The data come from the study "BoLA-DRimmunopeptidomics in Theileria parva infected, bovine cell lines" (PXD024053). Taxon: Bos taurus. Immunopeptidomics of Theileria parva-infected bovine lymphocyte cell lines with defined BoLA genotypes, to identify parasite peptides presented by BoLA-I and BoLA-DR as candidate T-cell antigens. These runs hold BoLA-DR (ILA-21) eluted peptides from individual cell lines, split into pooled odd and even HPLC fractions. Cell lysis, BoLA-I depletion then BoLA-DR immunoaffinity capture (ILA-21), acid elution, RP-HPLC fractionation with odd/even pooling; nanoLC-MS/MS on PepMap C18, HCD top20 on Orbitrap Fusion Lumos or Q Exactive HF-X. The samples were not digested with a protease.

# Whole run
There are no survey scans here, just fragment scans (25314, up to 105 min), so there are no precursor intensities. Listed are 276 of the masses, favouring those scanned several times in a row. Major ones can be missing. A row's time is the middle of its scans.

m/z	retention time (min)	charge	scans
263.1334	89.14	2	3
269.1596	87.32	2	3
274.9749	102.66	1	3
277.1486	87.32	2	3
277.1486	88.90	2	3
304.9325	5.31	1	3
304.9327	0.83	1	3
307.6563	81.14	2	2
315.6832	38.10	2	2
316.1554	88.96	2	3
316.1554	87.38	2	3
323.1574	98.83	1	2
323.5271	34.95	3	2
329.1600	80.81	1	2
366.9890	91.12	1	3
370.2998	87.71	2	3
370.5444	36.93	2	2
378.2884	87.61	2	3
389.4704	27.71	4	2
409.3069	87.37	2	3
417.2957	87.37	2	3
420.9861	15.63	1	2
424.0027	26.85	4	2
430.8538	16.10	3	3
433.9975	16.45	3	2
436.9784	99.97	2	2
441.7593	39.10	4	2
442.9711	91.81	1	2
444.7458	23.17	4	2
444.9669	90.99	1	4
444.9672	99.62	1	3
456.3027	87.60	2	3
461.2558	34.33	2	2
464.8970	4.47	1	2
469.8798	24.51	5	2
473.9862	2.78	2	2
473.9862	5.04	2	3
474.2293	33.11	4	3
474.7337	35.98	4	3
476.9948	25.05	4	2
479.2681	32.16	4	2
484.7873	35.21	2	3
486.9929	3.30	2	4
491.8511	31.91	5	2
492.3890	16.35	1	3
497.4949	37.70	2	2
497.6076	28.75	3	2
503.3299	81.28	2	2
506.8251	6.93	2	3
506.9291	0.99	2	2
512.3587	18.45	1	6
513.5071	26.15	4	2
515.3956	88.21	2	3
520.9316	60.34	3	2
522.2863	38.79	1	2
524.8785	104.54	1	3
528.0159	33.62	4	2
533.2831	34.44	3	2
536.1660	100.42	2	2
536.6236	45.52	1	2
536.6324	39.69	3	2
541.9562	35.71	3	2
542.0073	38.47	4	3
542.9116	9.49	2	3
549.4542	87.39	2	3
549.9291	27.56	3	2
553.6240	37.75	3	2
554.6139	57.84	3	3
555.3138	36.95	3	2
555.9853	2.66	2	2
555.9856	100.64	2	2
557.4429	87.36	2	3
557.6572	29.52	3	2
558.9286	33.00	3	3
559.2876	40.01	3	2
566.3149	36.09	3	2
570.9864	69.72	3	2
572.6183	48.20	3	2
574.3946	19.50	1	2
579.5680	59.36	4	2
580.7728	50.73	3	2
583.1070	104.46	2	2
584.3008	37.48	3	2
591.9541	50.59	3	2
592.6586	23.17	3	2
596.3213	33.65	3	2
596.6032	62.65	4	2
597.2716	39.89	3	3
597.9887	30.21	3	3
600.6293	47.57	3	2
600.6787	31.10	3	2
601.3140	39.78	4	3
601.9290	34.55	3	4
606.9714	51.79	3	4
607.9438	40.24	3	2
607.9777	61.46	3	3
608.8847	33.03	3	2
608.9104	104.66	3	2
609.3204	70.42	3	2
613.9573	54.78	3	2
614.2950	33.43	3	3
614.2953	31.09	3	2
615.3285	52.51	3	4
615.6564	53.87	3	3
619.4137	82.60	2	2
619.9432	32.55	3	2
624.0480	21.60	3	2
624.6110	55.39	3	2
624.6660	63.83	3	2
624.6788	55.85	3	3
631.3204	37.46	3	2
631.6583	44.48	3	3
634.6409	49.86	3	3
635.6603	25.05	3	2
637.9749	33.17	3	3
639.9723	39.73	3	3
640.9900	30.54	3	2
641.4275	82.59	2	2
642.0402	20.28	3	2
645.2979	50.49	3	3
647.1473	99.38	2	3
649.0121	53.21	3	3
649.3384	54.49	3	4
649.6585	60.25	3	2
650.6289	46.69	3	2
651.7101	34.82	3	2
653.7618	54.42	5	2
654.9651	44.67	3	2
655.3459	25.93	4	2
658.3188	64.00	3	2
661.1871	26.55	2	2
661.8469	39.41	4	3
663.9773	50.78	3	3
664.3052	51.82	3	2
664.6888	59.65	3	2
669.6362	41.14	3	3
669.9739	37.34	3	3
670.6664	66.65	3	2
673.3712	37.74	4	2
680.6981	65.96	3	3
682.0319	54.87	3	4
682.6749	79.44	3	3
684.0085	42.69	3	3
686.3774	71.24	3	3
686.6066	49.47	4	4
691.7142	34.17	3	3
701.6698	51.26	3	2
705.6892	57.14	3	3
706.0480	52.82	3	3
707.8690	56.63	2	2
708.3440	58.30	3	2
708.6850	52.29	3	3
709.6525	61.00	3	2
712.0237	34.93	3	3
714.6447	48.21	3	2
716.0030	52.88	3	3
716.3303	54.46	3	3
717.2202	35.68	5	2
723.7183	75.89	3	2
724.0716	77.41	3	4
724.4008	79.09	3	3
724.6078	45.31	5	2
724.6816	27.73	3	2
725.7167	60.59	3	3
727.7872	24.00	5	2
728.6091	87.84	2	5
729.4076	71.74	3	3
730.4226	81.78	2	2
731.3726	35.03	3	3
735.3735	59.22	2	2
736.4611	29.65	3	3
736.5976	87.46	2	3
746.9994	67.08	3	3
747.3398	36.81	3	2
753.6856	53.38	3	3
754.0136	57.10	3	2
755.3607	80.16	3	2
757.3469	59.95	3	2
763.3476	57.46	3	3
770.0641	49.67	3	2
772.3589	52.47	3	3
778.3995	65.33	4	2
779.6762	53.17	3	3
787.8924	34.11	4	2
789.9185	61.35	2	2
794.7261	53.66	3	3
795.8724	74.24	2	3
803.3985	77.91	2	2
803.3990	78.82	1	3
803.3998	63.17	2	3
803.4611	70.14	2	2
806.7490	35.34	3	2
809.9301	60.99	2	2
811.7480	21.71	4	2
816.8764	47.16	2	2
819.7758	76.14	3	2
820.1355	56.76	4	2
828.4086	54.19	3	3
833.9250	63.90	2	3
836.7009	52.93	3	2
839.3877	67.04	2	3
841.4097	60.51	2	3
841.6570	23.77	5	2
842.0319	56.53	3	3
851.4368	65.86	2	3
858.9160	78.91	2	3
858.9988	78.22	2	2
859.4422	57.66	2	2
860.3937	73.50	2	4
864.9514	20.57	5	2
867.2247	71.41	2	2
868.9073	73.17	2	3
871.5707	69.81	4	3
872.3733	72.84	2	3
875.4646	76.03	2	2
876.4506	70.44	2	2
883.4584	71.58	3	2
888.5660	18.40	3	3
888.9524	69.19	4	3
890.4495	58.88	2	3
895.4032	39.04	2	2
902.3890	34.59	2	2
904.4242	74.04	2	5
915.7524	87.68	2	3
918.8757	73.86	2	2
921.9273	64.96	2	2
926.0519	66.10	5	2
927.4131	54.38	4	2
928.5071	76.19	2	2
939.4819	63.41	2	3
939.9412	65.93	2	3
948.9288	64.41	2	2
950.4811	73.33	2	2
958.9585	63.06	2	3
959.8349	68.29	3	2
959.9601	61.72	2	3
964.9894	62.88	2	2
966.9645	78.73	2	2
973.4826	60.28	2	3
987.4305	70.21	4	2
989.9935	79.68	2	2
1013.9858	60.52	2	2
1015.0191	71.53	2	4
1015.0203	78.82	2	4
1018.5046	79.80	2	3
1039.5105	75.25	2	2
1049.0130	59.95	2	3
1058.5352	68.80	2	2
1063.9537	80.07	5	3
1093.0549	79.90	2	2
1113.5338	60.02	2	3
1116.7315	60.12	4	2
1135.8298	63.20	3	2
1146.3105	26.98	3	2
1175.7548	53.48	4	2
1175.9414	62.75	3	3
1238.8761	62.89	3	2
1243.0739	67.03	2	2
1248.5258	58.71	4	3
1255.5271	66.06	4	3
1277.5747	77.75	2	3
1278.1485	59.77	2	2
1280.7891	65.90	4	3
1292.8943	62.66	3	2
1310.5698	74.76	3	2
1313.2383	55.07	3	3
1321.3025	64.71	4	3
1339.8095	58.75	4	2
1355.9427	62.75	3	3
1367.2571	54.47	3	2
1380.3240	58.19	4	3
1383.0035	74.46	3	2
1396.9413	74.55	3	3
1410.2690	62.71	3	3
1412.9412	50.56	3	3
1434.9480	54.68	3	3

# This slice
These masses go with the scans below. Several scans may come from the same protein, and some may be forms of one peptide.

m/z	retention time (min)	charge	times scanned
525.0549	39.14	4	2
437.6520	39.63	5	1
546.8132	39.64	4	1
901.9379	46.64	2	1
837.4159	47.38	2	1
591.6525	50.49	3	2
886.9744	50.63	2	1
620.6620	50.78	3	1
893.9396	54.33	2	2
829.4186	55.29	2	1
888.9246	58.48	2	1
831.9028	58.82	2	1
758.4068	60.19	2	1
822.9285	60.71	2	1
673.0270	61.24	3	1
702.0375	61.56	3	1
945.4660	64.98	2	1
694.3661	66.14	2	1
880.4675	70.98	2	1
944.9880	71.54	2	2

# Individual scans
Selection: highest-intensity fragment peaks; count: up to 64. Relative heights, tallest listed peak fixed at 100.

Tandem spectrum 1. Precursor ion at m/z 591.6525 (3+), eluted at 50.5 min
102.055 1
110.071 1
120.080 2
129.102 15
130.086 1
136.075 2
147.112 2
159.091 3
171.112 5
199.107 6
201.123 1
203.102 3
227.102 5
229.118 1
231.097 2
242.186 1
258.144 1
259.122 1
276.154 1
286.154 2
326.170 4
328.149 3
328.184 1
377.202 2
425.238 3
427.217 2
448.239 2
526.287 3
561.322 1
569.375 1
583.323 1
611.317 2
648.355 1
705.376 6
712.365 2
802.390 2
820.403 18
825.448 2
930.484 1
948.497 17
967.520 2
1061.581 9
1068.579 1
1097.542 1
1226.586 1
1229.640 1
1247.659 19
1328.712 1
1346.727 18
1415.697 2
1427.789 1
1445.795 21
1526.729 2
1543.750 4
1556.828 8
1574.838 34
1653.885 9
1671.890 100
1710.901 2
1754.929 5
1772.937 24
Sequence: TPEVVWLKDGSLATEK 99%
Protein: Vascular endothelial growth factor receptor 1 (FLT1, A0AAA9SN20)
Assigned peaks:
102.055	imm(E)
129.102	y1-H2O
130.086	y1-NH3
147.112	y1
159.091	imm(W)
171.112	a2
199.107	b2
201.123	int. SL
203.102	int. TE-CO
227.102	int. PE
229.118	int. EV
231.097	int. TE
242.186	int. LK
258.144	y2-H2O
276.154	y2
286.154	int. VW
326.170	int. PEV
328.149	b3
328.184	int. EVV
377.202	y3
425.238	int. PEVV
427.217	b4
448.239	y4
526.287	b5
561.322	y5
611.317	int. PEVVW
648.355	y6
705.376	y7
712.365	b6
802.390	y8-H2O
820.403	y8
825.448	b7
930.484	y9-H2O
948.497	y9
1061.581	y10
1068.579	b9
1229.640	y11-H2O
1247.659	y11
1328.712	y12-H2O
1346.727	y12
1427.789	y13-H2O
1445.795	y13
1556.828	y14-H2O
1574.838	y14
1653.885	y15-H2O
1671.890	y15
1772.937	parent

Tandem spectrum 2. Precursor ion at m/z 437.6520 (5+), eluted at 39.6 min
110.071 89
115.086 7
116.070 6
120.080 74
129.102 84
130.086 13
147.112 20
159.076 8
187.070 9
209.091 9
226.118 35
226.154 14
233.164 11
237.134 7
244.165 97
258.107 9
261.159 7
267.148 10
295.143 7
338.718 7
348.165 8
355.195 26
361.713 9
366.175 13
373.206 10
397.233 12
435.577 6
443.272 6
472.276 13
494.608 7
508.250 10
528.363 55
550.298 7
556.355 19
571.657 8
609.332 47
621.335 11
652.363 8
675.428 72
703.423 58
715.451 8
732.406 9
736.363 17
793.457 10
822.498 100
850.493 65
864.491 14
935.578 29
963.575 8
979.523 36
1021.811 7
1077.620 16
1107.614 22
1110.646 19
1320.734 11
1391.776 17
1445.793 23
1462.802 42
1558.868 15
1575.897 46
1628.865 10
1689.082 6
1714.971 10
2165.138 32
Sequence: SKRALFFLNKDAALHVEPK 99%
Protein: Vascular endothelial growth factor receptor 1 (FLT1, A0AAA9SN20)
Assigned peaks:
110.071	imm(H)
120.080	imm(F)
129.102	y1-H2O
130.086	y1-NH3
147.112	y1
159.076	int. DA-CO
187.070	int. DA
226.154	y2-H2O
233.164	int. LF-CO
237.134	int. HV
244.165	y2
258.107	int. DAA
261.159	int. LF
267.148	int. FF-CO
295.143	int. FF
348.165	int. HVE-H2O
355.195	y3-H2O
361.713	y6(2+)
366.175	int. HVE
373.206	y3
397.233	y7(2+)
443.272	b4
472.276	y4
494.608	y13(3+)
528.363	a5
556.355	b5
571.657	b15(3+)
609.332	y5
652.363	b11-NH3(2+)
675.428	a6
703.423	b6
732.406	y13-H2O(2+)
793.457	y7
822.498	a7
850.493	b7
864.491	y8
935.578	a8
963.575	b8
979.523	y9
1077.620	b9
1107.614	y10
1320.734	b11
1391.776	b12
1445.793	b13-NH3
1462.802	b13
1558.868	b14-NH3
1575.897	b14
1628.865	y14

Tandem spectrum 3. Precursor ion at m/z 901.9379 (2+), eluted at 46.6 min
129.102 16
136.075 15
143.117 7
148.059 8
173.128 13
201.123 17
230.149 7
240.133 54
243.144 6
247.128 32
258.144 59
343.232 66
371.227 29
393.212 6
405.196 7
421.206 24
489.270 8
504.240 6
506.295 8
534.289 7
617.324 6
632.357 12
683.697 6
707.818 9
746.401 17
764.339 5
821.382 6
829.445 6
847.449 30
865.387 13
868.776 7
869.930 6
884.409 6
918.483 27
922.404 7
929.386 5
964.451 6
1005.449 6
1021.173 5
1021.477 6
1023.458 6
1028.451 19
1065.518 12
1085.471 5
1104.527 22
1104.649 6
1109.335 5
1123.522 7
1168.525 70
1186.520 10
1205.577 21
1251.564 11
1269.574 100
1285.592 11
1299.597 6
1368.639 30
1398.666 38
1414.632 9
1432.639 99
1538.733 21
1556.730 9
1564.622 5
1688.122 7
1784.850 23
Sequence: ISGIYTCM[Oxidation]ATNKVGTVE 99%
Protein: Vascular endothelial growth factor receptor 1 (FLT1, A0AAA9SN20)
Assigned peaks:
136.075	imm(Y)
148.059	y1
173.128	a2
201.123	b2
230.149	a3
240.133	b3-H2O
243.144	int. NK
247.128	y2
258.144	b3
343.232	a4
371.227	b4
405.196	y4
421.206	int. SGIY
506.295	a5
534.289	b5
617.324	b6-H2O
632.357	y6
707.818	y13-H2O(2+)
746.401	y7
821.382	b8-CH4SO
847.449	y8
869.930	parent-CH4SO(2+)
918.483	y9
1065.518	y10
1104.527	y11-CH4SO
1168.525	y11
1205.577	y12-CH4SO
1251.564	y12-H2O
1269.574	y12
1299.597	b12
1368.639	y13-CH4SO
1398.666	b13
1414.632	y13-H2O
1432.639	y13
1538.733	b15-H2O
1556.730	b15

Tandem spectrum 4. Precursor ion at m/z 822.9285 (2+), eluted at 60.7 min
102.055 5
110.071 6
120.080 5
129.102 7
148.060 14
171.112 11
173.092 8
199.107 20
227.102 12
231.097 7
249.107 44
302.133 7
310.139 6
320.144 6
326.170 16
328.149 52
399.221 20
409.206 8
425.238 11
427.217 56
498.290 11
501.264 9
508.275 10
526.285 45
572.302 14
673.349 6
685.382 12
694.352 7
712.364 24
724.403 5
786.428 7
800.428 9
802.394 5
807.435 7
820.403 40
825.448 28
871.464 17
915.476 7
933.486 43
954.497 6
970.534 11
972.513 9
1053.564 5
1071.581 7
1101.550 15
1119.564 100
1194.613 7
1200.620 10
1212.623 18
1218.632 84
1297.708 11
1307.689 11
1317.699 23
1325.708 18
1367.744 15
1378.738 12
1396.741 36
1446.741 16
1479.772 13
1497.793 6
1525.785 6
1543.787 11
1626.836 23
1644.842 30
Compared with scan 1, the neutral mass is about 128.09 Da lighter. Recurring here: scan 1's b2, b3, b4, b5, b6 and b7. Moved by the same mass: that scan's y2 to 148.060 (y1 here), y3 to 249.107 (y2 here), y4 to 320.144 (y3 here), y9 to 820.403 (y8 here), y10 to 933.486 (y9 here).
Sequence: TPEVVWLKDGSLATE 99%
Protein: Vascular endothelial growth factor receptor 1 (FLT1, A0AAA9SN20)
Assigned peaks:
102.055	imm(E)
148.060	y1
171.112	a2
173.092	int. AT
199.107	b2
227.102	int. PE
231.097	y2-H2O
249.107	y2
302.133	y3-H2O
310.139	b3-H2O
320.144	y3
326.170	int. PEV
328.149	b3
399.221	a4
409.206	b4-H2O
425.238	int. PEVV
427.217	b4
498.290	a5
508.275	b5-H2O
526.285	b5
694.352	b6-H2O
712.364	b6
724.403	int. PEVVWL
802.394	y8-H2O
807.435	b7-H2O
820.403	y8
825.448	b7
915.476	y9-H2O
933.486	y9
1101.550	y10-H2O
1119.564	y10
1194.613	b11-H2O
1200.620	y11-H2O
1212.623	b11
1218.632	y11
1297.708	a12
1307.689	b12-H2O
1317.699	y12
1325.708	b12
1378.738	b13-H2O
1396.741	b13
1446.741	y13
1479.772	b14-H2O
1497.793	b14
1525.785	y14-H2O
1543.787	y14
1644.842	parent

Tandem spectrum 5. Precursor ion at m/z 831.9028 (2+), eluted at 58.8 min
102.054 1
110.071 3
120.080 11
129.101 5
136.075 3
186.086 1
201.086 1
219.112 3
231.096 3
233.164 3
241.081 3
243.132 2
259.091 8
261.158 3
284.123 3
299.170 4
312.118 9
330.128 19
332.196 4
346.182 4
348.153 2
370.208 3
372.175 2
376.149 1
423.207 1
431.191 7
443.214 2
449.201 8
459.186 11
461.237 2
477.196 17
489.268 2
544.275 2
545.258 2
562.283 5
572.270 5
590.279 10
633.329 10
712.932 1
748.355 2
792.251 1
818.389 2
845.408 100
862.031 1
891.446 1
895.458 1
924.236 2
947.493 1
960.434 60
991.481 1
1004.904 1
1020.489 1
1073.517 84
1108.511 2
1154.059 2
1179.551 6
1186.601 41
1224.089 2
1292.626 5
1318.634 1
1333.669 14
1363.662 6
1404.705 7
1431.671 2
Sequence: EEAFILDPDSTVGNR 99%
Protein: Vascular endothelial growth factor receptor 1 (FLT1, A0AAA9SN20)
Assigned peaks:
102.054	a1
120.080	imm(F)
201.086	int. EA
219.112	int. AF
231.096	a2
233.164	int. FI-CO
241.081	b2-H2O
259.091	b2
261.158	int. FI
312.118	b3-H2O
330.128	b3
332.196	int. AFI
346.182	y3
348.153	int. EAF
423.207	y8(2+)
449.201	a4
459.186	b4-H2O
461.237	int. EAFI
477.196	b4
489.268	int. FILD
562.283	a5
572.270	b5-H2O
590.279	b5
633.329	y6
748.355	y7
818.389	b7
845.408	y8
960.434	y9
1073.517	y10
1186.601	y11
1333.669	y12
1404.705	y13

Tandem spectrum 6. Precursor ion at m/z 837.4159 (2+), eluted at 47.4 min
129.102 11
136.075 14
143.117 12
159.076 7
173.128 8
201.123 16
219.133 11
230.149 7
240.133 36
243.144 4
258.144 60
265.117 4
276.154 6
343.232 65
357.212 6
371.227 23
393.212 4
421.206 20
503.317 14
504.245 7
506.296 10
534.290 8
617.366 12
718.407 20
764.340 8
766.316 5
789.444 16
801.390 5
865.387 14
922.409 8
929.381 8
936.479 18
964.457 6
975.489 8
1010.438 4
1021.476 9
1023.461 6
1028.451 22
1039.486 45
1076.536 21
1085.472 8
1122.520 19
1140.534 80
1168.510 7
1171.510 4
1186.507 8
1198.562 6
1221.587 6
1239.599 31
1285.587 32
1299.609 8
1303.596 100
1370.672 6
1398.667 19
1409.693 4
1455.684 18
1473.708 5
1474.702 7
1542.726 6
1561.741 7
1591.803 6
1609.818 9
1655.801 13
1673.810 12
Against scan 3, this peptide measures about 129.04 Da lighter. Shared peaks include that scan's b2, b3, b4, b5, b12 and b13. Shifted by that mass: that scan's y4 to 276.154 (y3 here), y6 to 503.317 (y5 here), y8 to 718.407 (y7 here), y9 to 789.444 (y8 here), y10 to 936.479 (y9 here).
Sequence: ISGIYTCM[Oxidation]ATNKVGTV 99%
Protein: Vascular endothelial growth factor receptor 1 (FLT1, A0AAA9SN20)
Assigned peaks:
136.075	imm(Y)
159.076	int. GT
173.128	a2
201.123	b2
219.133	y2
230.149	a3
240.133	b3-H2O
243.144	int. NK
258.144	b3
265.117	int. YT
276.154	y3
343.232	a4
357.212	y4-H2O
371.227	b4
421.206	int. SGIY
503.317	y5
506.296	a5
534.290	b5
718.407	y7
789.444	y8
936.479	y9
975.489	y10-CH4SO
1021.476	y10-H2O
1039.486	y10
1076.536	y11-CH4SO
1122.520	y11-H2O
1140.534	y11
1171.510	b11
1239.599	y12-CH4SO
1285.587	y12-H2O
1299.609	b12
1303.596	y12
1370.672	a13
1398.667	b13
1455.684	b14
1473.708	y14
1474.702	y14 M+1
1542.726	y15-H2O
1673.810	parent

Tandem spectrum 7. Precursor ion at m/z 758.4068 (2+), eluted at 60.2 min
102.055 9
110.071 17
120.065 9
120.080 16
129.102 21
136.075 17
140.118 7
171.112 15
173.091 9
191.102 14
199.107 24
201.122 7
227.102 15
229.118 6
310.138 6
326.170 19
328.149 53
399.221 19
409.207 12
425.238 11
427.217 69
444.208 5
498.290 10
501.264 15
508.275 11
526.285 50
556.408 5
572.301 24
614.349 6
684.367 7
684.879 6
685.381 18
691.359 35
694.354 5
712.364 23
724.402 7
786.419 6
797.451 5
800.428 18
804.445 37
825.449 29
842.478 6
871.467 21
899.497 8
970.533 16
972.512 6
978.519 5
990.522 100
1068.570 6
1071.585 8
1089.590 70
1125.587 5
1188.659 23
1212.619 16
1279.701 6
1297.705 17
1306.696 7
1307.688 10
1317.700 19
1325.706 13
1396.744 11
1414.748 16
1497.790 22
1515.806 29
Relative to scan 4, the neutral mass is about 129.04 Da lighter. Recurring here: scan 4's b3, b4, b5, b6, b7, b11, b12 and b13. Shifted by that mass: that scan's y2 to 120.065 (y1 here), y3 to 191.102 (y2 here), y8 to 691.359 (y7 here), y9 to 804.445 (y8 here), y10 to 990.522 (y9 here).
Sequence: TPEVVWLKDGSLAT 99%
Protein: Vascular endothelial growth factor receptor 1 (FLT1, A0AAA9SN20)
Assigned peaks:
102.055	y1-H2O
120.065	y1
171.112	a2
173.091	y2-H2O
191.102	y2
199.107	b2
201.122	int. SL
227.102	int. PE
229.118	int. EV
310.138	b3-H2O
326.170	int. PEV
328.149	b3
399.221	a4
409.207	b4-H2O
425.238	int. PEVV
427.217	b4
498.290	a5
508.275	b5-H2O
526.285	b5
684.367	a6
691.359	y7
694.354	b6-H2O
712.364	b6
724.402	int. PEVVWL
797.451	a7
804.445	y8
825.449	b7
972.512	y9-H2O
990.522	y9
1068.570	b9
1071.585	y10-H2O
1089.590	y10
1125.587	b10
1188.659	y11
1212.619	b11
1297.705	a12
1307.688	b12-H2O
1317.700	y12
1325.706	b12
1396.744	b13
1414.748	y13
1515.806	parent

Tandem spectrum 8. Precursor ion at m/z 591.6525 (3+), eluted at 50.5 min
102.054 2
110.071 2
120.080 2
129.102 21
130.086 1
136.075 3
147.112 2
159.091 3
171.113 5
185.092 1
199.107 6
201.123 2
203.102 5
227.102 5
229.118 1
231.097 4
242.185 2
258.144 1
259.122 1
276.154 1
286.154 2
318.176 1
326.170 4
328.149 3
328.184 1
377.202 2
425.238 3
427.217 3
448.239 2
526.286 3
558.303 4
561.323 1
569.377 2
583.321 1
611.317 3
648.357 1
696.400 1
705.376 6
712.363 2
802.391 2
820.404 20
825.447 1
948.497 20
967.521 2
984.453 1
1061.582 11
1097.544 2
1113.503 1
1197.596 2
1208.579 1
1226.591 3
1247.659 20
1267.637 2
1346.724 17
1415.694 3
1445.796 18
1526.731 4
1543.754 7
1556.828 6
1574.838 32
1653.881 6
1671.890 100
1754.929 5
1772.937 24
Same precursor as scan 1 and at about the same time. Shared peaks include scan 1's y8, y9, y10, y11, y12, y13, y14 and y15.
Sequence: TPEVVWLKDGSLATEK 99%
Protein: Vascular endothelial growth factor receptor 1 (FLT1, A0AAA9SN20)
Assigned peaks:
102.054	imm(E)
129.102	y1-H2O
130.086	y1-NH3
147.112	y1
159.091	imm(W)
171.113	a2
199.107	b2
201.123	int. SL
203.102	int. TE-CO
227.102	int. PE
229.118	int. EV
231.097	int. TE
242.185	int. LK
258.144	y2-H2O
276.154	y2
286.154	int. VW
326.170	int. PEV
328.149	b3
328.184	int. EVV
377.202	y3
425.238	int. PEVV
427.217	b4
448.239	y4
526.286	b5
561.323	y5
611.317	int. PEVVW
648.357	y6
705.376	y7
712.363	b6
802.391	y8-H2O
820.404	y8
825.447	b7
948.497	y9
1061.582	y10
1247.659	y11
1346.724	y12
1445.796	y13
1556.828	y14-H2O
1574.838	y14
1653.881	y15-H2O
1671.890	y15
1772.937	parent

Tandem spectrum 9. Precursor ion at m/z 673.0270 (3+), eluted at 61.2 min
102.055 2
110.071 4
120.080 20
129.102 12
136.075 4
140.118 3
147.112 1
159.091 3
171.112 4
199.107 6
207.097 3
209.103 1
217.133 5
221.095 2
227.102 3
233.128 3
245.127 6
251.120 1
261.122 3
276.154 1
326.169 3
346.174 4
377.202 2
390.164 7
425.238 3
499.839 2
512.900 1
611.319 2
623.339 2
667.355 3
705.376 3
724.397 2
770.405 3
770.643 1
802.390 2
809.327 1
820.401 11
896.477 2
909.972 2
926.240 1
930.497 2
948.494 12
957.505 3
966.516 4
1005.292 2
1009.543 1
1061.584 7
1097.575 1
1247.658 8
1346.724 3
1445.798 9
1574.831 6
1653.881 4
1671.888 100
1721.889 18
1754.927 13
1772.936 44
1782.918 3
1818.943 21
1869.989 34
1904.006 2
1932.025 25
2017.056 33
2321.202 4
Compared with scan 1, this peptide measures about 244.12 Da heavier. Shared peaks include scan 1's y8, y9, y10, y11, y12, y13, y14 and y15. Moved by the same mass: that scan's b5 to 770.405 (b7 here).
Sequence: FPTPEVVWLKDGSLATEK 99%
Protein: Vascular endothelial growth factor receptor 1 (FLT1, A0AAA9SN20)
Assigned peaks:
102.055	imm(E)
120.080	imm(F)
129.102	y1-H2O
147.112	y1
159.091	imm(W)
171.112	int. PT-CO
199.107	int. PT
217.133	a2
227.102	int. PE
245.127	b2
276.154	y2
326.169	int. PEV
346.174	b3
377.202	y3
425.238	int. PEVV
611.319	int. PEVVW
623.339	int. PTPEVV
705.376	y7
724.397	int. PEVVWL
770.405	b7
802.390	y8-H2O
820.401	y8
948.494	y9
1061.584	y10
1247.658	y11
1346.724	y12
1445.798	y13
1574.831	y14
1653.881	y15-H2O
1671.888	y15
1754.927	y16-H2O
1772.936	y16
1869.989	y17
2017.056	parent

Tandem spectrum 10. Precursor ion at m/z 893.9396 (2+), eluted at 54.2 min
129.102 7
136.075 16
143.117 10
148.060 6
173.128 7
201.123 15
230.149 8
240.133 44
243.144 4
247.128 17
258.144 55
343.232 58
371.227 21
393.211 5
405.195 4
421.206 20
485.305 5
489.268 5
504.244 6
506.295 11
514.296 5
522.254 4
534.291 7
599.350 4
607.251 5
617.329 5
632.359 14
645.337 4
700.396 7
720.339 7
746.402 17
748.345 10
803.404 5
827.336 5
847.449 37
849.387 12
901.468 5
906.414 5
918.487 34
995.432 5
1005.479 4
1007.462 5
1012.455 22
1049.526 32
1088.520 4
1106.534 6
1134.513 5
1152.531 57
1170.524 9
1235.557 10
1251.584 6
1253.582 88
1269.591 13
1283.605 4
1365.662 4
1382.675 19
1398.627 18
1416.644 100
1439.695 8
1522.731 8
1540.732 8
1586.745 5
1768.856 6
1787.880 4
Relative to scan 3, this peptide measures about 16.00 Da lighter. Shared peaks include scan 3's b5, y1, y2, y4, y6, y7, y8 and y9. Moved by the same mass: scan 3's b12 to 1283.605, b13 to 1382.675, b15 to 1540.732, y10 to 1049.526, y11 to 1152.531.
Sequence: ISGIYTCMATNKVGTVE 99%
Protein: Vascular endothelial growth factor receptor 1 (FLT1, A0AAA9SN20)
Assigned peaks:
136.075	imm(Y)
148.060	y1
173.128	a2
201.123	b2
230.149	a3
240.133	b3-H2O
243.144	int. NK
247.128	y2
258.144	b3
343.232	a4
371.227	b4
405.195	y4
421.206	int. SGIY
506.295	a5
534.291	b5
617.329	b6-H2O
632.359	y6
720.339	b7-H2O
746.402	y7
847.449	y8
918.487	y9
1049.526	y10
1134.513	y11-H2O
1152.531	y11
1253.582	y12
1283.605	b12
1382.675	b13
1398.627	y13-H2O
1416.644	y13
1439.695	b14
1522.731	b15-H2O
1540.732	b15
1586.745	y15

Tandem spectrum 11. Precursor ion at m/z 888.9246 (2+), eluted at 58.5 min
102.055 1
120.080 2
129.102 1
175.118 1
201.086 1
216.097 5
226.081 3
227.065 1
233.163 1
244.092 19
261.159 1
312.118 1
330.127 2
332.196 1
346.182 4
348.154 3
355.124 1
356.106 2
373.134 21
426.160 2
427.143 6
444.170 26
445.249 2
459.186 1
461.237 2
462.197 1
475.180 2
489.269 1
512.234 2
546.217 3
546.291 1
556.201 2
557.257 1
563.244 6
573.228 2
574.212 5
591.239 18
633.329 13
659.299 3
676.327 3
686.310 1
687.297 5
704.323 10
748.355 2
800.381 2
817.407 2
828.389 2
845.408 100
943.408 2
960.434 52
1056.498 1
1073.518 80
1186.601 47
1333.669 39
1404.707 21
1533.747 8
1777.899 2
Relative to scan 5, this peptide measures about 114.04 Da heavier. Shared peaks include scan 5's y6, y7, y8, y9, y10, y11, y12 and y13. Shifted by that mass: that scan's b2 to 373.134 (b3 here), b3 to 444.170 (b4 here), b4 to 591.239 (b5 here), b5 to 704.323 (b6 here).
Sequence: NEEAFILDPDSTVGNR 99%
Protein: Vascular endothelial growth factor receptor 1 (FLT1, A0AAA9SN20)
Assigned peaks:
102.055	imm(E)
120.080	imm(F)
175.118	y1
201.086	int. EA
216.097	a2
226.081	b2-H2O
227.065	b2-NH3
233.163	int. FI-CO
244.092	b2
261.159	int. FI
312.118	int. EEA-H2O
330.127	int. EEA
332.196	int. AFI
346.182	y3
348.154	int. EAF
355.124	b3-H2O
356.106	b3-NH3
373.134	b3
426.160	b4-H2O
427.143	b4-NH3
444.170	b4
445.249	y4
461.237	int. EAFI
489.269	int. FILD
557.257	int. PDSTVG
563.244	a5
573.228	b5-H2O
574.212	b5-NH3
591.239	b5
633.329	y6
676.327	a6
686.310	b6-H2O
687.297	b6-NH3
704.323	b6
748.355	y7
800.381	b7-NH3
817.407	b7
845.408	y8
943.408	y9-NH3
960.434	y9
1056.498	y10-NH3
1073.518	y10
1186.601	y11
1333.669	y12
1404.707	y13
1533.747	y14

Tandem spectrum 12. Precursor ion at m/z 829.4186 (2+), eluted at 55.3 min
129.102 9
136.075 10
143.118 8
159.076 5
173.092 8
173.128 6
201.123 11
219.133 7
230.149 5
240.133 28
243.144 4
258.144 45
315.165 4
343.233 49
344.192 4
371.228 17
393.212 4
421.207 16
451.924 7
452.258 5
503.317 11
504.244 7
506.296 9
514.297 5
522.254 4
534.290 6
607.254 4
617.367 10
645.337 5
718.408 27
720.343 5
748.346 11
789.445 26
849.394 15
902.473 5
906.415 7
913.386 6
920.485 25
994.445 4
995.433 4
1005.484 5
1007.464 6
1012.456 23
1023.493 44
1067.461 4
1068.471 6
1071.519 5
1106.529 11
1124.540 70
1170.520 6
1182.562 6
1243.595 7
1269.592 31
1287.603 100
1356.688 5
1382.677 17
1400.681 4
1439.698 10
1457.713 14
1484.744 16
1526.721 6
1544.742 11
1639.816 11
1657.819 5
Against scan 6, the neutral mass is about 15.99 Da lighter. Recurring here: scan 6's b2, b3, b4, b5, y2, y5, y7 and y8. Shifted by that mass: that scan's b13 to 1382.677, b14 to 1439.698, y9 to 920.485, y10 to 1023.493, y11 to 1124.540.
Sequence: ISGIYTCMATNKVGTV 99%
Protein: Vascular endothelial growth factor receptor 1 (FLT1, A0AAA9SN20)
Assigned peaks:
136.075	imm(Y)
159.076	int. GT
173.092	int. AT
173.128	a2
201.123	b2
219.133	y2
230.149	a3
240.133	b3-H2O
243.144	int. NK
258.144	b3
343.233	a4
344.192	int. TNK
371.228	b4
421.207	int. SGIY
503.317	y5
506.296	a5
534.290	b5
718.408	y7
789.445	y8
902.473	y9-H2O
920.485	y9
1005.484	y10-H2O
1023.493	y10
1106.529	y11-H2O
1124.540	y11
1269.592	y12-H2O
1287.603	y12
1382.677	b13
1400.681	y13
1439.698	b14
1457.713	y14
1526.721	y15-H2O
1544.742	y15
1657.819	parent

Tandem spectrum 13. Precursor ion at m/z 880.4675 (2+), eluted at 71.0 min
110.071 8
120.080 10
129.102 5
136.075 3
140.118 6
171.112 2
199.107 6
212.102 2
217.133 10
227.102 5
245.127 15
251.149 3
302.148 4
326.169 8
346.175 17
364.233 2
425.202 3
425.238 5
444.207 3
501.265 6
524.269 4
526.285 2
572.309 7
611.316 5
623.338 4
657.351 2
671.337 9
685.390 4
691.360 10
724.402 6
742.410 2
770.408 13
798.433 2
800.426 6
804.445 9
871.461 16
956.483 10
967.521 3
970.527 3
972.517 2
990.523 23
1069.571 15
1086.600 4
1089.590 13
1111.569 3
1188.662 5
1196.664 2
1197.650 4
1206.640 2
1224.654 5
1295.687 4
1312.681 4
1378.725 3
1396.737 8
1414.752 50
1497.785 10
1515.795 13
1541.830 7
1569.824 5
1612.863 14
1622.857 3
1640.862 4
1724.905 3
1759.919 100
Compared with scan 7, this peptide measures about 244.12 Da heavier. Recurring here: that scan's y7, y8, y9, y10, y11 and y13. Moved by the same mass: that scan's b4 to 671.337 (b6 here), b5 to 770.408 (b7 here), b6 to 956.483 (b8 here), b7 to 1069.571 (b9 here), b9 to 1312.681 (b11 here).
Sequence: FPTPEVVWLKDGSLAT 99%
Protein: Vascular endothelial growth factor receptor 1 (FLT1, A0AAA9SN20)
Assigned peaks:
120.080	imm(F)
171.112	int. PT-CO
199.107	int. PT
217.133	a2
227.102	int. PE
245.127	b2
326.169	int. PEV
346.175	b3
425.202	int. PTPE
425.238	int. PEVV
524.269	int. PTPEV
611.316	int. PEVVW
623.338	int. PTPEVV
671.337	b6
691.360	y7
724.402	int. PEVVWL
742.410	a7
770.408	b7
804.445	y8
871.461	parent-H2O(2+)
956.483	b8
972.517	y9-H2O
990.523	y9
1069.571	b9
1089.590	y10
1188.662	y11
1312.681	b11
1396.737	y13-H2O
1414.752	y13
1497.785	y14-H2O
1515.795	y14
1541.830	a14
1569.824	b14
1612.863	y15
1622.857	b15-H2O
1640.862	b15
1759.919	parent

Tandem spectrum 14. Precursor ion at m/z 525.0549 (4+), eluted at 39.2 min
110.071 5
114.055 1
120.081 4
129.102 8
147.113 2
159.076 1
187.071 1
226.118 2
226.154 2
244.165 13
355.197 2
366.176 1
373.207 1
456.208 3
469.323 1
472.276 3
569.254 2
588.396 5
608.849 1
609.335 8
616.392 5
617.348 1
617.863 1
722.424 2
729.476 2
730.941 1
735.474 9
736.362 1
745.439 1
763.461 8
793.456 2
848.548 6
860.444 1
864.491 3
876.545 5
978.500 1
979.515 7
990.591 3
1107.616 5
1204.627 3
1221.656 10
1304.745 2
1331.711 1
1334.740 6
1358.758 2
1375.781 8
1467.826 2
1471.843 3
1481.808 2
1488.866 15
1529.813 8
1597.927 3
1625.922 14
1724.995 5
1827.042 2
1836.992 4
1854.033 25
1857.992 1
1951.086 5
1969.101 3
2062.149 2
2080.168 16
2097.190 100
Relative to scan 2, the neutral mass is about 87.03 Da lighter. Recurring here: scan 2's y2, y3, y4, y5, y7, y8, y9 and y10. Moved by the same mass: that scan's b5 to 469.323 (b4 here), b6 to 616.392 (b5 here), b7 to 763.461 (b6 here), b8 to 876.545 (b7 here), b9 to 990.591 (b8 here).
Sequence: KRALFFLNKDAALHVEPK 99%
Protein: Vascular endothelial growth factor receptor 1 (FLT1, A0AAA9SN20)
Assigned peaks:
110.071	imm(H)
120.081	imm(F)
129.102	y1-H2O
147.113	y1
159.076	int. DA-CO
187.071	int. DA
226.154	y2-H2O
244.165	y2
355.197	y3-H2O
366.176	int. HVE
373.207	y3
469.323	b4
472.276	y4
588.396	a5
608.849	b10-NH3(2+)
609.335	y5
616.392	b5
722.424	y6
763.461	b6
793.456	y7
848.548	a7
864.491	y8
876.545	b7
979.515	y9
990.591	b8
1107.616	y10
1204.627	y11-NH3
1221.656	y11
1304.745	b11
1334.740	y12
1358.758	b12-NH3
1375.781	b12
1471.843	b13-NH3
1481.808	y13
1488.866	b13
1597.927	a14
1625.922	b14
1724.995	b15
1836.992	b16-NH3
1854.033	b16
1951.086	b17
1969.101	y17
2097.190	parent

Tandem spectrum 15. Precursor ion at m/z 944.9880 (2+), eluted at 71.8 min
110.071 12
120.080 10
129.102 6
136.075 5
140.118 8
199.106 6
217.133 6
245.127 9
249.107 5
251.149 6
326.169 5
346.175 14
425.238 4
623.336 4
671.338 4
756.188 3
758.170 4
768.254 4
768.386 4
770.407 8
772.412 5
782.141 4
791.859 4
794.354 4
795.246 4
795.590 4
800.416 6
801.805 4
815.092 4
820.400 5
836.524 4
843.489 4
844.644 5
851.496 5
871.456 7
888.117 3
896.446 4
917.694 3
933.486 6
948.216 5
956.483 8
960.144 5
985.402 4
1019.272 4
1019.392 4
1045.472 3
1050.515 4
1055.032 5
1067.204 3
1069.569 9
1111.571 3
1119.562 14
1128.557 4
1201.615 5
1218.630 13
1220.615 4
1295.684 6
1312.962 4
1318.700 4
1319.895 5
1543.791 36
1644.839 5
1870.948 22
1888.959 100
Against scan 9, this peptide measures about 128.10 Da lighter. Shared peaks include scan 9's b2, b3 and b7. Shifted by that mass: that scan's y3 to 249.107 (y2 here), y9 to 820.400 (y8 here), y10 to 933.486 (y9 here), y11 to 1119.562 (y10 here), y12 to 1218.630 (y11 here).
Sequence: FPTPEVVWLKDGSLATE 99%
Protein: Vascular endothelial growth factor receptor 1 (FLT1, A0AAA9SN20)
Assigned peaks:
120.080	imm(F)
217.133	a2
245.127	b2
249.107	y2
326.169	int. PEV
346.175	b3
425.238	int. PEVV
623.336	int. PTPEVV
671.338	b6
770.407	b7
820.400	y8
871.456	b16(2+)
933.486	y9
956.483	b8
1069.569	b9
1119.562	y10
1218.630	y11
1543.791	y14
1644.839	y15
1888.959	parent

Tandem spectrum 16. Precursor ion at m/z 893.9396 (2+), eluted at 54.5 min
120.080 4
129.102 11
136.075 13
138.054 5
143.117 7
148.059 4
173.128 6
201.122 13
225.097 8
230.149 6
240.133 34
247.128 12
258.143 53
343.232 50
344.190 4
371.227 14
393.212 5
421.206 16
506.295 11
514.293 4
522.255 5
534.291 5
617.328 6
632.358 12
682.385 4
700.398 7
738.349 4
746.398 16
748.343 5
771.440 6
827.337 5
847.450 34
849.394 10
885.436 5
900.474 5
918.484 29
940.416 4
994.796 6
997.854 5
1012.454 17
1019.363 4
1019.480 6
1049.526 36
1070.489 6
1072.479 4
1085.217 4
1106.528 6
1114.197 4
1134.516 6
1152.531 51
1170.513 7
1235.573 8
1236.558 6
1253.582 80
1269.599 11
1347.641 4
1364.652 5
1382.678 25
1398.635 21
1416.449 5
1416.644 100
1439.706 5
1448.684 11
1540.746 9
The same precursor as scan 10 and at about the same time. The peaks in common include scan 10's y6, y7, y8, y9, y10, y11, y12 and y13.
Sequence: ISGIYTCMATNKVGTVE 99%
Protein: Vascular endothelial growth factor receptor 1 (FLT1, A0AAA9SN20)
Assigned peaks:
136.075	imm(Y)
148.059	y1
173.128	a2
201.122	b2
230.149	a3
240.133	b3-H2O
247.128	y2
258.143	b3
343.232	a4
344.190	int. TNK
371.227	b4
421.206	int. SGIY
506.295	a5
534.291	b5
617.328	b6-H2O
632.358	y6
738.349	b7
746.398	y7
847.450	y8
900.474	y9-H2O
918.484	y9
940.416	b9
1049.526	y10
1134.516	y11-H2O
1152.531	y11
1235.573	y12-H2O
1236.558	y12-NH3
1253.582	y12
1364.652	b13-H2O
1382.678	b13
1398.635	y13-H2O
1416.644	y13
1439.706	b14
1540.746	b15

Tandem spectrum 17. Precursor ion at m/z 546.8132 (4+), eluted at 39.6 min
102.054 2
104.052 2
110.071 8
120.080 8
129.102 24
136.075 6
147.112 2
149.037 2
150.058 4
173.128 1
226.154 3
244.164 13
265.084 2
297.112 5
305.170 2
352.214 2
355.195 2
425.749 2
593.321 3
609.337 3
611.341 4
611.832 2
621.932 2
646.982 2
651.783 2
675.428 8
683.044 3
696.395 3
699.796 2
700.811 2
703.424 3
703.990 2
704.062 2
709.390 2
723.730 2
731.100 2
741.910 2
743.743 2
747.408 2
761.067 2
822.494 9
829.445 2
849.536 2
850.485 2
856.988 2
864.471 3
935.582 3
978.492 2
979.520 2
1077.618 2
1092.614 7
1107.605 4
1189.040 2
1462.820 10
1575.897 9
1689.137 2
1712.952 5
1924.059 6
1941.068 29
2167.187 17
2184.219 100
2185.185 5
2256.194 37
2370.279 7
Same neutral mass as scan 2, at another charge and at about the same time. Recurring here: that scan's b9, b13, b14, y1, y2, y5, y9 and y10.
Sequence: SKRALFFLNKDAALHVEPK 99%
Protein: Vascular endothelial growth factor receptor 1 (FLT1, A0AAA9SN20)
Assigned peaks:
102.054	imm(E)
110.071	imm(H)
120.080	imm(F)
129.102	y1-H2O
147.112	y1
226.154	y2-H2O
244.164	y2
305.170	y5(2+)
352.214	b6(2+)
355.195	y3-H2O
425.749	b7(2+)
609.337	y5
611.341	y11(2+)
675.428	a6
696.395	b12(2+)
703.424	b6
822.494	a7
850.485	b7
856.988	b15(2+)
979.520	y9
1077.618	b9
1092.614	parent(2+)
1107.605	y10
1462.820	b13
1575.897	b14
1712.952	b15
1924.059	b17-NH3
1941.068	b17
2184.219	parent

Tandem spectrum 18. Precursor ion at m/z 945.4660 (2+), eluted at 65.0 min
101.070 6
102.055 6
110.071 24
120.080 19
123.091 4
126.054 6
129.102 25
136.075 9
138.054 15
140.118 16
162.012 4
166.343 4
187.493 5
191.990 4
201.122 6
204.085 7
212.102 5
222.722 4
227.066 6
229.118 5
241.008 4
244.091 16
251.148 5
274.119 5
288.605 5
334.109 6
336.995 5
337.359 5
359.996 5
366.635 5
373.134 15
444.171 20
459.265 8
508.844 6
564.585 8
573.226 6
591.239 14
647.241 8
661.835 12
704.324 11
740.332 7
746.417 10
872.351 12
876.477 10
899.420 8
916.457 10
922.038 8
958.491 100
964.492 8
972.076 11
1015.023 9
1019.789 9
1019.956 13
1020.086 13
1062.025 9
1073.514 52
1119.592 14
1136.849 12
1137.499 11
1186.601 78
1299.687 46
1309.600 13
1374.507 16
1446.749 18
Against scan 11, the neutral mass is about 113.08 Da heavier. Shared peaks include scan 11's b2, b3, b4, b5 and b6. Shifted by that mass: that scan's y3 to 459.265 (y4 here), y6 to 746.417 (y7 here), y8 to 958.491 (y9 here), y9 to 1073.514 (y10 here), y10 to 1186.601 (y11 here).
Sequence: NEEAFILDPDSTVGNRI 99%
Protein: Vascular endothelial growth factor receptor 1 (FLT1, A0AAA9SN20)
Assigned peaks:
102.055	imm(E)
120.080	imm(F)
201.122	int. TV
227.066	b2-NH3
229.118	int. LD
244.091	b2
373.134	b3
444.171	b4
459.265	y4
573.226	b5-H2O
591.239	b5
704.324	b6
746.417	y7
958.491	y9
1073.514	y10
1186.601	y11
1299.687	y12
1446.749	y13

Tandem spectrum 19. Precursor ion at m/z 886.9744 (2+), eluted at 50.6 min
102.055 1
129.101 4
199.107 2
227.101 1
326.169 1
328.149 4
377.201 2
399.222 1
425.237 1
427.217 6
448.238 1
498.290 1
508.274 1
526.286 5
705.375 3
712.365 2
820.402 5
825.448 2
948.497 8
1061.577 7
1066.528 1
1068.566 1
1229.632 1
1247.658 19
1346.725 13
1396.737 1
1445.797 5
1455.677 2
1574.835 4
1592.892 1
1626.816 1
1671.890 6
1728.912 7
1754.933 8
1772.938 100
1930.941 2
The same neutral mass as scan 1, in a different charge state and at about the same time. The peaks in common include scan 1's y8, y9, y10, y11, y12, y13, y14 and y15.
Sequence: TPEVVWLKDGSLATEK 99%
Protein: Vascular endothelial growth factor receptor 1 (FLT1, A0AAA9SN20)
Assigned peaks:
102.055	imm(E)
129.101	y1-H2O
199.107	b2
227.101	int. PE
326.169	int. PEV
328.149	b3
377.201	y3
399.222	a4
425.237	int. PEVV
427.217	b4
448.238	y4
498.290	a5
508.274	b5-H2O
526.286	b5
705.375	y7
712.365	b6
820.402	y8
825.448	b7
948.497	y9
1061.577	y10
1068.566	b9
1247.658	y11
1346.725	y12
1396.737	b13
1445.797	y13
1574.835	y14
1626.816	b15
1671.890	y15
1772.938	parent

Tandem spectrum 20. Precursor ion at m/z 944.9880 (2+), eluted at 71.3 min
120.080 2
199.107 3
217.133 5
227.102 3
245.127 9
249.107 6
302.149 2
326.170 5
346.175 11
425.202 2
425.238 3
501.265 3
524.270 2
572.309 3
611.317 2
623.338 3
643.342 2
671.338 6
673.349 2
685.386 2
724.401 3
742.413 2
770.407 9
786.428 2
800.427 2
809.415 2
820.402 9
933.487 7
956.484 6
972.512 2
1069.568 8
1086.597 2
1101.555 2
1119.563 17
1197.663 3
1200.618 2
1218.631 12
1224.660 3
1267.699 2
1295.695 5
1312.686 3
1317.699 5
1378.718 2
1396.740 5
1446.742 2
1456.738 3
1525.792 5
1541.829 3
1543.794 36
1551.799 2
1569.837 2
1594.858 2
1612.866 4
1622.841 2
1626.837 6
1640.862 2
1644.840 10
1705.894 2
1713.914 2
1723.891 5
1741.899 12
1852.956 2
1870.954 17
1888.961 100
Same precursor as scan 15. Recurring here: that scan's b9, y2, y8, y9, y10, y11, y14 and y15.
Sequence: FPTPEVVWLKDGSLATE 99%
Protein: Vascular endothelial growth factor receptor 1 (FLT1, A0AAA9SN20)
Assigned peaks:
120.080	imm(F)
199.107	int. PT
217.133	a2
227.102	int. PE
245.127	b2
249.107	y2
326.170	int. PEV
346.175	b3
425.202	int. PTPE
425.238	int. PEVV
524.270	int. PTPEV
611.317	int. PEVVW
623.338	int. PTPEVV
643.342	a6
671.338	b6
724.401	int. PEVVWL
742.413	a7
770.407	b7
820.402	y8
933.487	y9
956.484	b8
1069.568	b9
1101.555	y10-H2O
1119.563	y10
1197.663	b10
1200.618	y11-H2O
1218.631	y11
1312.686	b11
1317.699	y12
1446.742	y13
1456.738	b13
1525.792	y14-H2O
1541.829	a14
1543.794	y14
1569.837	b14
1612.866	a15
1622.841	b15-H2O
1626.837	y15-H2O
1640.862	b15
1644.840	y15
1713.914	a16
1723.891	b16-H2O
1741.899	b16
1888.961	parent

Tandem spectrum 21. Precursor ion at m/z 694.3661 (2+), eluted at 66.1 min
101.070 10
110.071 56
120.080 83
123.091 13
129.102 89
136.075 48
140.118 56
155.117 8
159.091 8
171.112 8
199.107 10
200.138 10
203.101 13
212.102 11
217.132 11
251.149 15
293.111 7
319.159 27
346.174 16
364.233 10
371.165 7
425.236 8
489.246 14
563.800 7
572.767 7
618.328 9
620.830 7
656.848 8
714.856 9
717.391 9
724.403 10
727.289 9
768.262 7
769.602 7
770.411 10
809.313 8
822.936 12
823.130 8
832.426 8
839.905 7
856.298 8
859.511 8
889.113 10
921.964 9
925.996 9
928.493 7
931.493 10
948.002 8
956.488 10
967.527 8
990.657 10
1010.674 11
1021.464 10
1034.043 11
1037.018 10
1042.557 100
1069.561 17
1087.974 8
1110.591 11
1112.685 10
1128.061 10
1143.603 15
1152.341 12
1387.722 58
Relative to scan 13, this peptide measures about 372.20 Da lighter. Shared peaks include that scan's b3, b7, b8 and b9. Shifted by that mass: that scan's y7 to 319.159 (y3 here), y9 to 618.328 (y5 here), y10 to 717.391 (y6 here), y13 to 1042.557 (y9 here), y14 to 1143.603 (y10 here).
Sequence: FPTPEVVWLKDG 99%
Protein: Vascular endothelial growth factor receptor 1 (FLT1, A0AAA9SN20)
Assigned peaks:
120.080	imm(F)
159.091	imm(W)
217.132	a2
319.159	y3
346.174	b3
425.236	int. PEVV
563.800	y10-NH3(2+)
618.328	y5
620.830	y11(2+)
656.848	b11(2+)
717.391	y6
724.403	int. PEVVWL
770.411	b7
928.493	a8
956.488	b8
1042.557	y9
1069.561	b9
1143.603	y10
1387.722	parent

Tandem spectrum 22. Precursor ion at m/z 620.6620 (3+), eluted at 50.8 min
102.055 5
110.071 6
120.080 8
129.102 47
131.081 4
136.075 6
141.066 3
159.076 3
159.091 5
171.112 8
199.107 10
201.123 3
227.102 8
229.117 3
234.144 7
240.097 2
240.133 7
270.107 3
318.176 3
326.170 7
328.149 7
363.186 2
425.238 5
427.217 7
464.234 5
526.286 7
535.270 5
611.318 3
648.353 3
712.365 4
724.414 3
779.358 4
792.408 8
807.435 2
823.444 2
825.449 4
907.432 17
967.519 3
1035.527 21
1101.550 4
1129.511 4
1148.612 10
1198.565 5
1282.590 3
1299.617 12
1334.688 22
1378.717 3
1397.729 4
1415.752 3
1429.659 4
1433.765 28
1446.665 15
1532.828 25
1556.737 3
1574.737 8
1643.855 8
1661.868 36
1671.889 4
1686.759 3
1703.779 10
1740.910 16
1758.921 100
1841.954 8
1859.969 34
Against scan 1, the neutral mass is about 87.03 Da heavier. Shared peaks include scan 1's b2, b3, b4, b5, b6 and b7. Shifted by that mass: scan 1's y1 to 234.144 (y2 here), y2 to 363.186 (y3 here), y3 to 464.234 (y4 here), y4 to 535.270 (y5 here), y5 to 648.353 (y6 here).
Sequence: TPEVVWLKDGSLATEKS 99%
Protein: Vascular endothelial growth factor receptor 1 (FLT1, A0AAA9SN20)
Assigned peaks:
102.055	imm(E)
159.091	imm(W)
171.112	a2
199.107	b2
201.123	int. SL
227.102	int. PE
229.117	int. EV
234.144	y2
326.170	int. PEV
328.149	b3
363.186	y3
425.238	int. PEVV
427.217	b4
464.234	y4
526.286	b5
535.270	y5
611.318	int. PEVVW
648.353	y6
712.365	b6
792.408	y8
807.435	b7-H2O
825.449	b7
907.432	y9
1035.527	y10
1148.612	y11
1334.688	y12
1415.752	y13-H2O
1433.765	y13
1532.828	y14
1643.855	y15-H2O
1661.868	y15
1740.910	y16-H2O
1758.921	y16
1859.969	parent
Probably co-isolated: GTEQFTAMRDLYMKNG, charge 3, m/z 621.29; its peaks: b2 159.076, y3 318.176, y10 1198.565, y11 1299.617, y13 1574.737, y14 1703.779

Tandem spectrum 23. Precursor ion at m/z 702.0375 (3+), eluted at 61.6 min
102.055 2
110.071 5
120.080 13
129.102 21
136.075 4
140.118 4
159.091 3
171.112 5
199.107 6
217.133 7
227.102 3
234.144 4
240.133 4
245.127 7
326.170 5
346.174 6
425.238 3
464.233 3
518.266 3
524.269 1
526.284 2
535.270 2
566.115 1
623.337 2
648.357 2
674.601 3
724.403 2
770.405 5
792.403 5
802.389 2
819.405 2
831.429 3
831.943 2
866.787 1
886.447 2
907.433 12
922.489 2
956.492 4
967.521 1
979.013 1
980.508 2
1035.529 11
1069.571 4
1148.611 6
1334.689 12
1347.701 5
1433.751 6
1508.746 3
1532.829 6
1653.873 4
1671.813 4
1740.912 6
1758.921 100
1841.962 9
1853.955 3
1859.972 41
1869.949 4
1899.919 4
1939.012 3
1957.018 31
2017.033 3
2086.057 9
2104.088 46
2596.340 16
Compared with scan 9, the neutral mass is about 87.03 Da heavier. Recurring here: that scan's b2, b3 and b7. Moved by the same mass: scan 9's y1 to 234.144 (y2 here), y3 to 464.233 (y4 here), y7 to 792.403 (y8 here), y8 to 907.433 (y9 here), y9 to 1035.529 (y10 here).
Sequence: FPTPEVVWLKDGSLATEKS 99%
Protein: Vascular endothelial growth factor receptor 1 (FLT1, A0AAA9SN20)
Assigned peaks:
102.055	imm(E)
120.080	imm(F)
159.091	imm(W)
171.112	int. PT-CO
199.107	int. PT
217.133	a2
227.102	int. PE
234.144	y2
245.127	b2
326.170	int. PEV
346.174	b3
425.238	int. PEVV
464.233	y4
518.266	y10(2+)
524.269	int. PTPEV
535.270	y5
623.337	int. PTPEVV
648.357	y6
724.403	int. PEVVWL
770.405	b7
792.403	y8
907.433	y9
956.492	b8
979.013	y18(2+)
1035.529	y10
1069.571	b9
1148.611	y11
1334.689	y12
1433.751	y13
1532.829	y14
1740.912	y16-H2O
1758.921	y16
1841.962	y17-H2O
1859.972	y17
1939.012	y18-H2O
1957.018	y18
2104.088	parent

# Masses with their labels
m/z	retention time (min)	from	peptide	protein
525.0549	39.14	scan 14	KRALFFLNKDAALHVEPK	FLT1
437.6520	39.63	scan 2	SKRALFFLNKDAALHVEPK	FLT1
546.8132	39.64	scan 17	SKRALFFLNKDAALHVEPK	FLT1
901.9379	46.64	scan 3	ISGIYTCM[Oxidation]ATNKVGTVE	FLT1
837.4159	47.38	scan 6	ISGIYTCM[Oxidation]ATNKVGTV	FLT1
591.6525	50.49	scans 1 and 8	TPEVVWLKDGSLATEK	FLT1
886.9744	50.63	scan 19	TPEVVWLKDGSLATEK	FLT1
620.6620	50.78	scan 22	TPEVVWLKDGSLATEKS	FLT1
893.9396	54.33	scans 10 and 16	ISGIYTCMATNKVGTVE	FLT1
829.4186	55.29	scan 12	ISGIYTCMATNKVGTV	FLT1
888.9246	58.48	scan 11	NEEAFILDPDSTVGNR	FLT1
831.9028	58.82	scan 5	EEAFILDPDSTVGNR	FLT1
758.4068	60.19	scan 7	TPEVVWLKDGSLAT	FLT1
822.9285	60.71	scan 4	TPEVVWLKDGSLATE	FLT1
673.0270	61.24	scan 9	FPTPEVVWLKDGSLATEK	FLT1
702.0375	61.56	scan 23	FPTPEVVWLKDGSLATEKS	FLT1
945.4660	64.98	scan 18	NEEAFILDPDSTVGNRI	FLT1
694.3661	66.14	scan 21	FPTPEVVWLKDG	FLT1
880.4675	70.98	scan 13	FPTPEVVWLKDGSLAT	FLT1
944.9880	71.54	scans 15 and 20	FPTPEVVWLKDGSLATE	FLT1

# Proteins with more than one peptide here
- Scans 1, 2, 3, 4, 5, 6, 7, 8, 9, 10, 11, 12, 13, 14, 15, 16, 17, 18, 19, 20, 21, 22 and 23: 16 peptides of Vascular endothelial growth factor receptor 1 (FLT1, A0AAA9SN20). These scans cover residues 493-511, 617-633, 660-676 and 1054-1072 of its 1467 residues.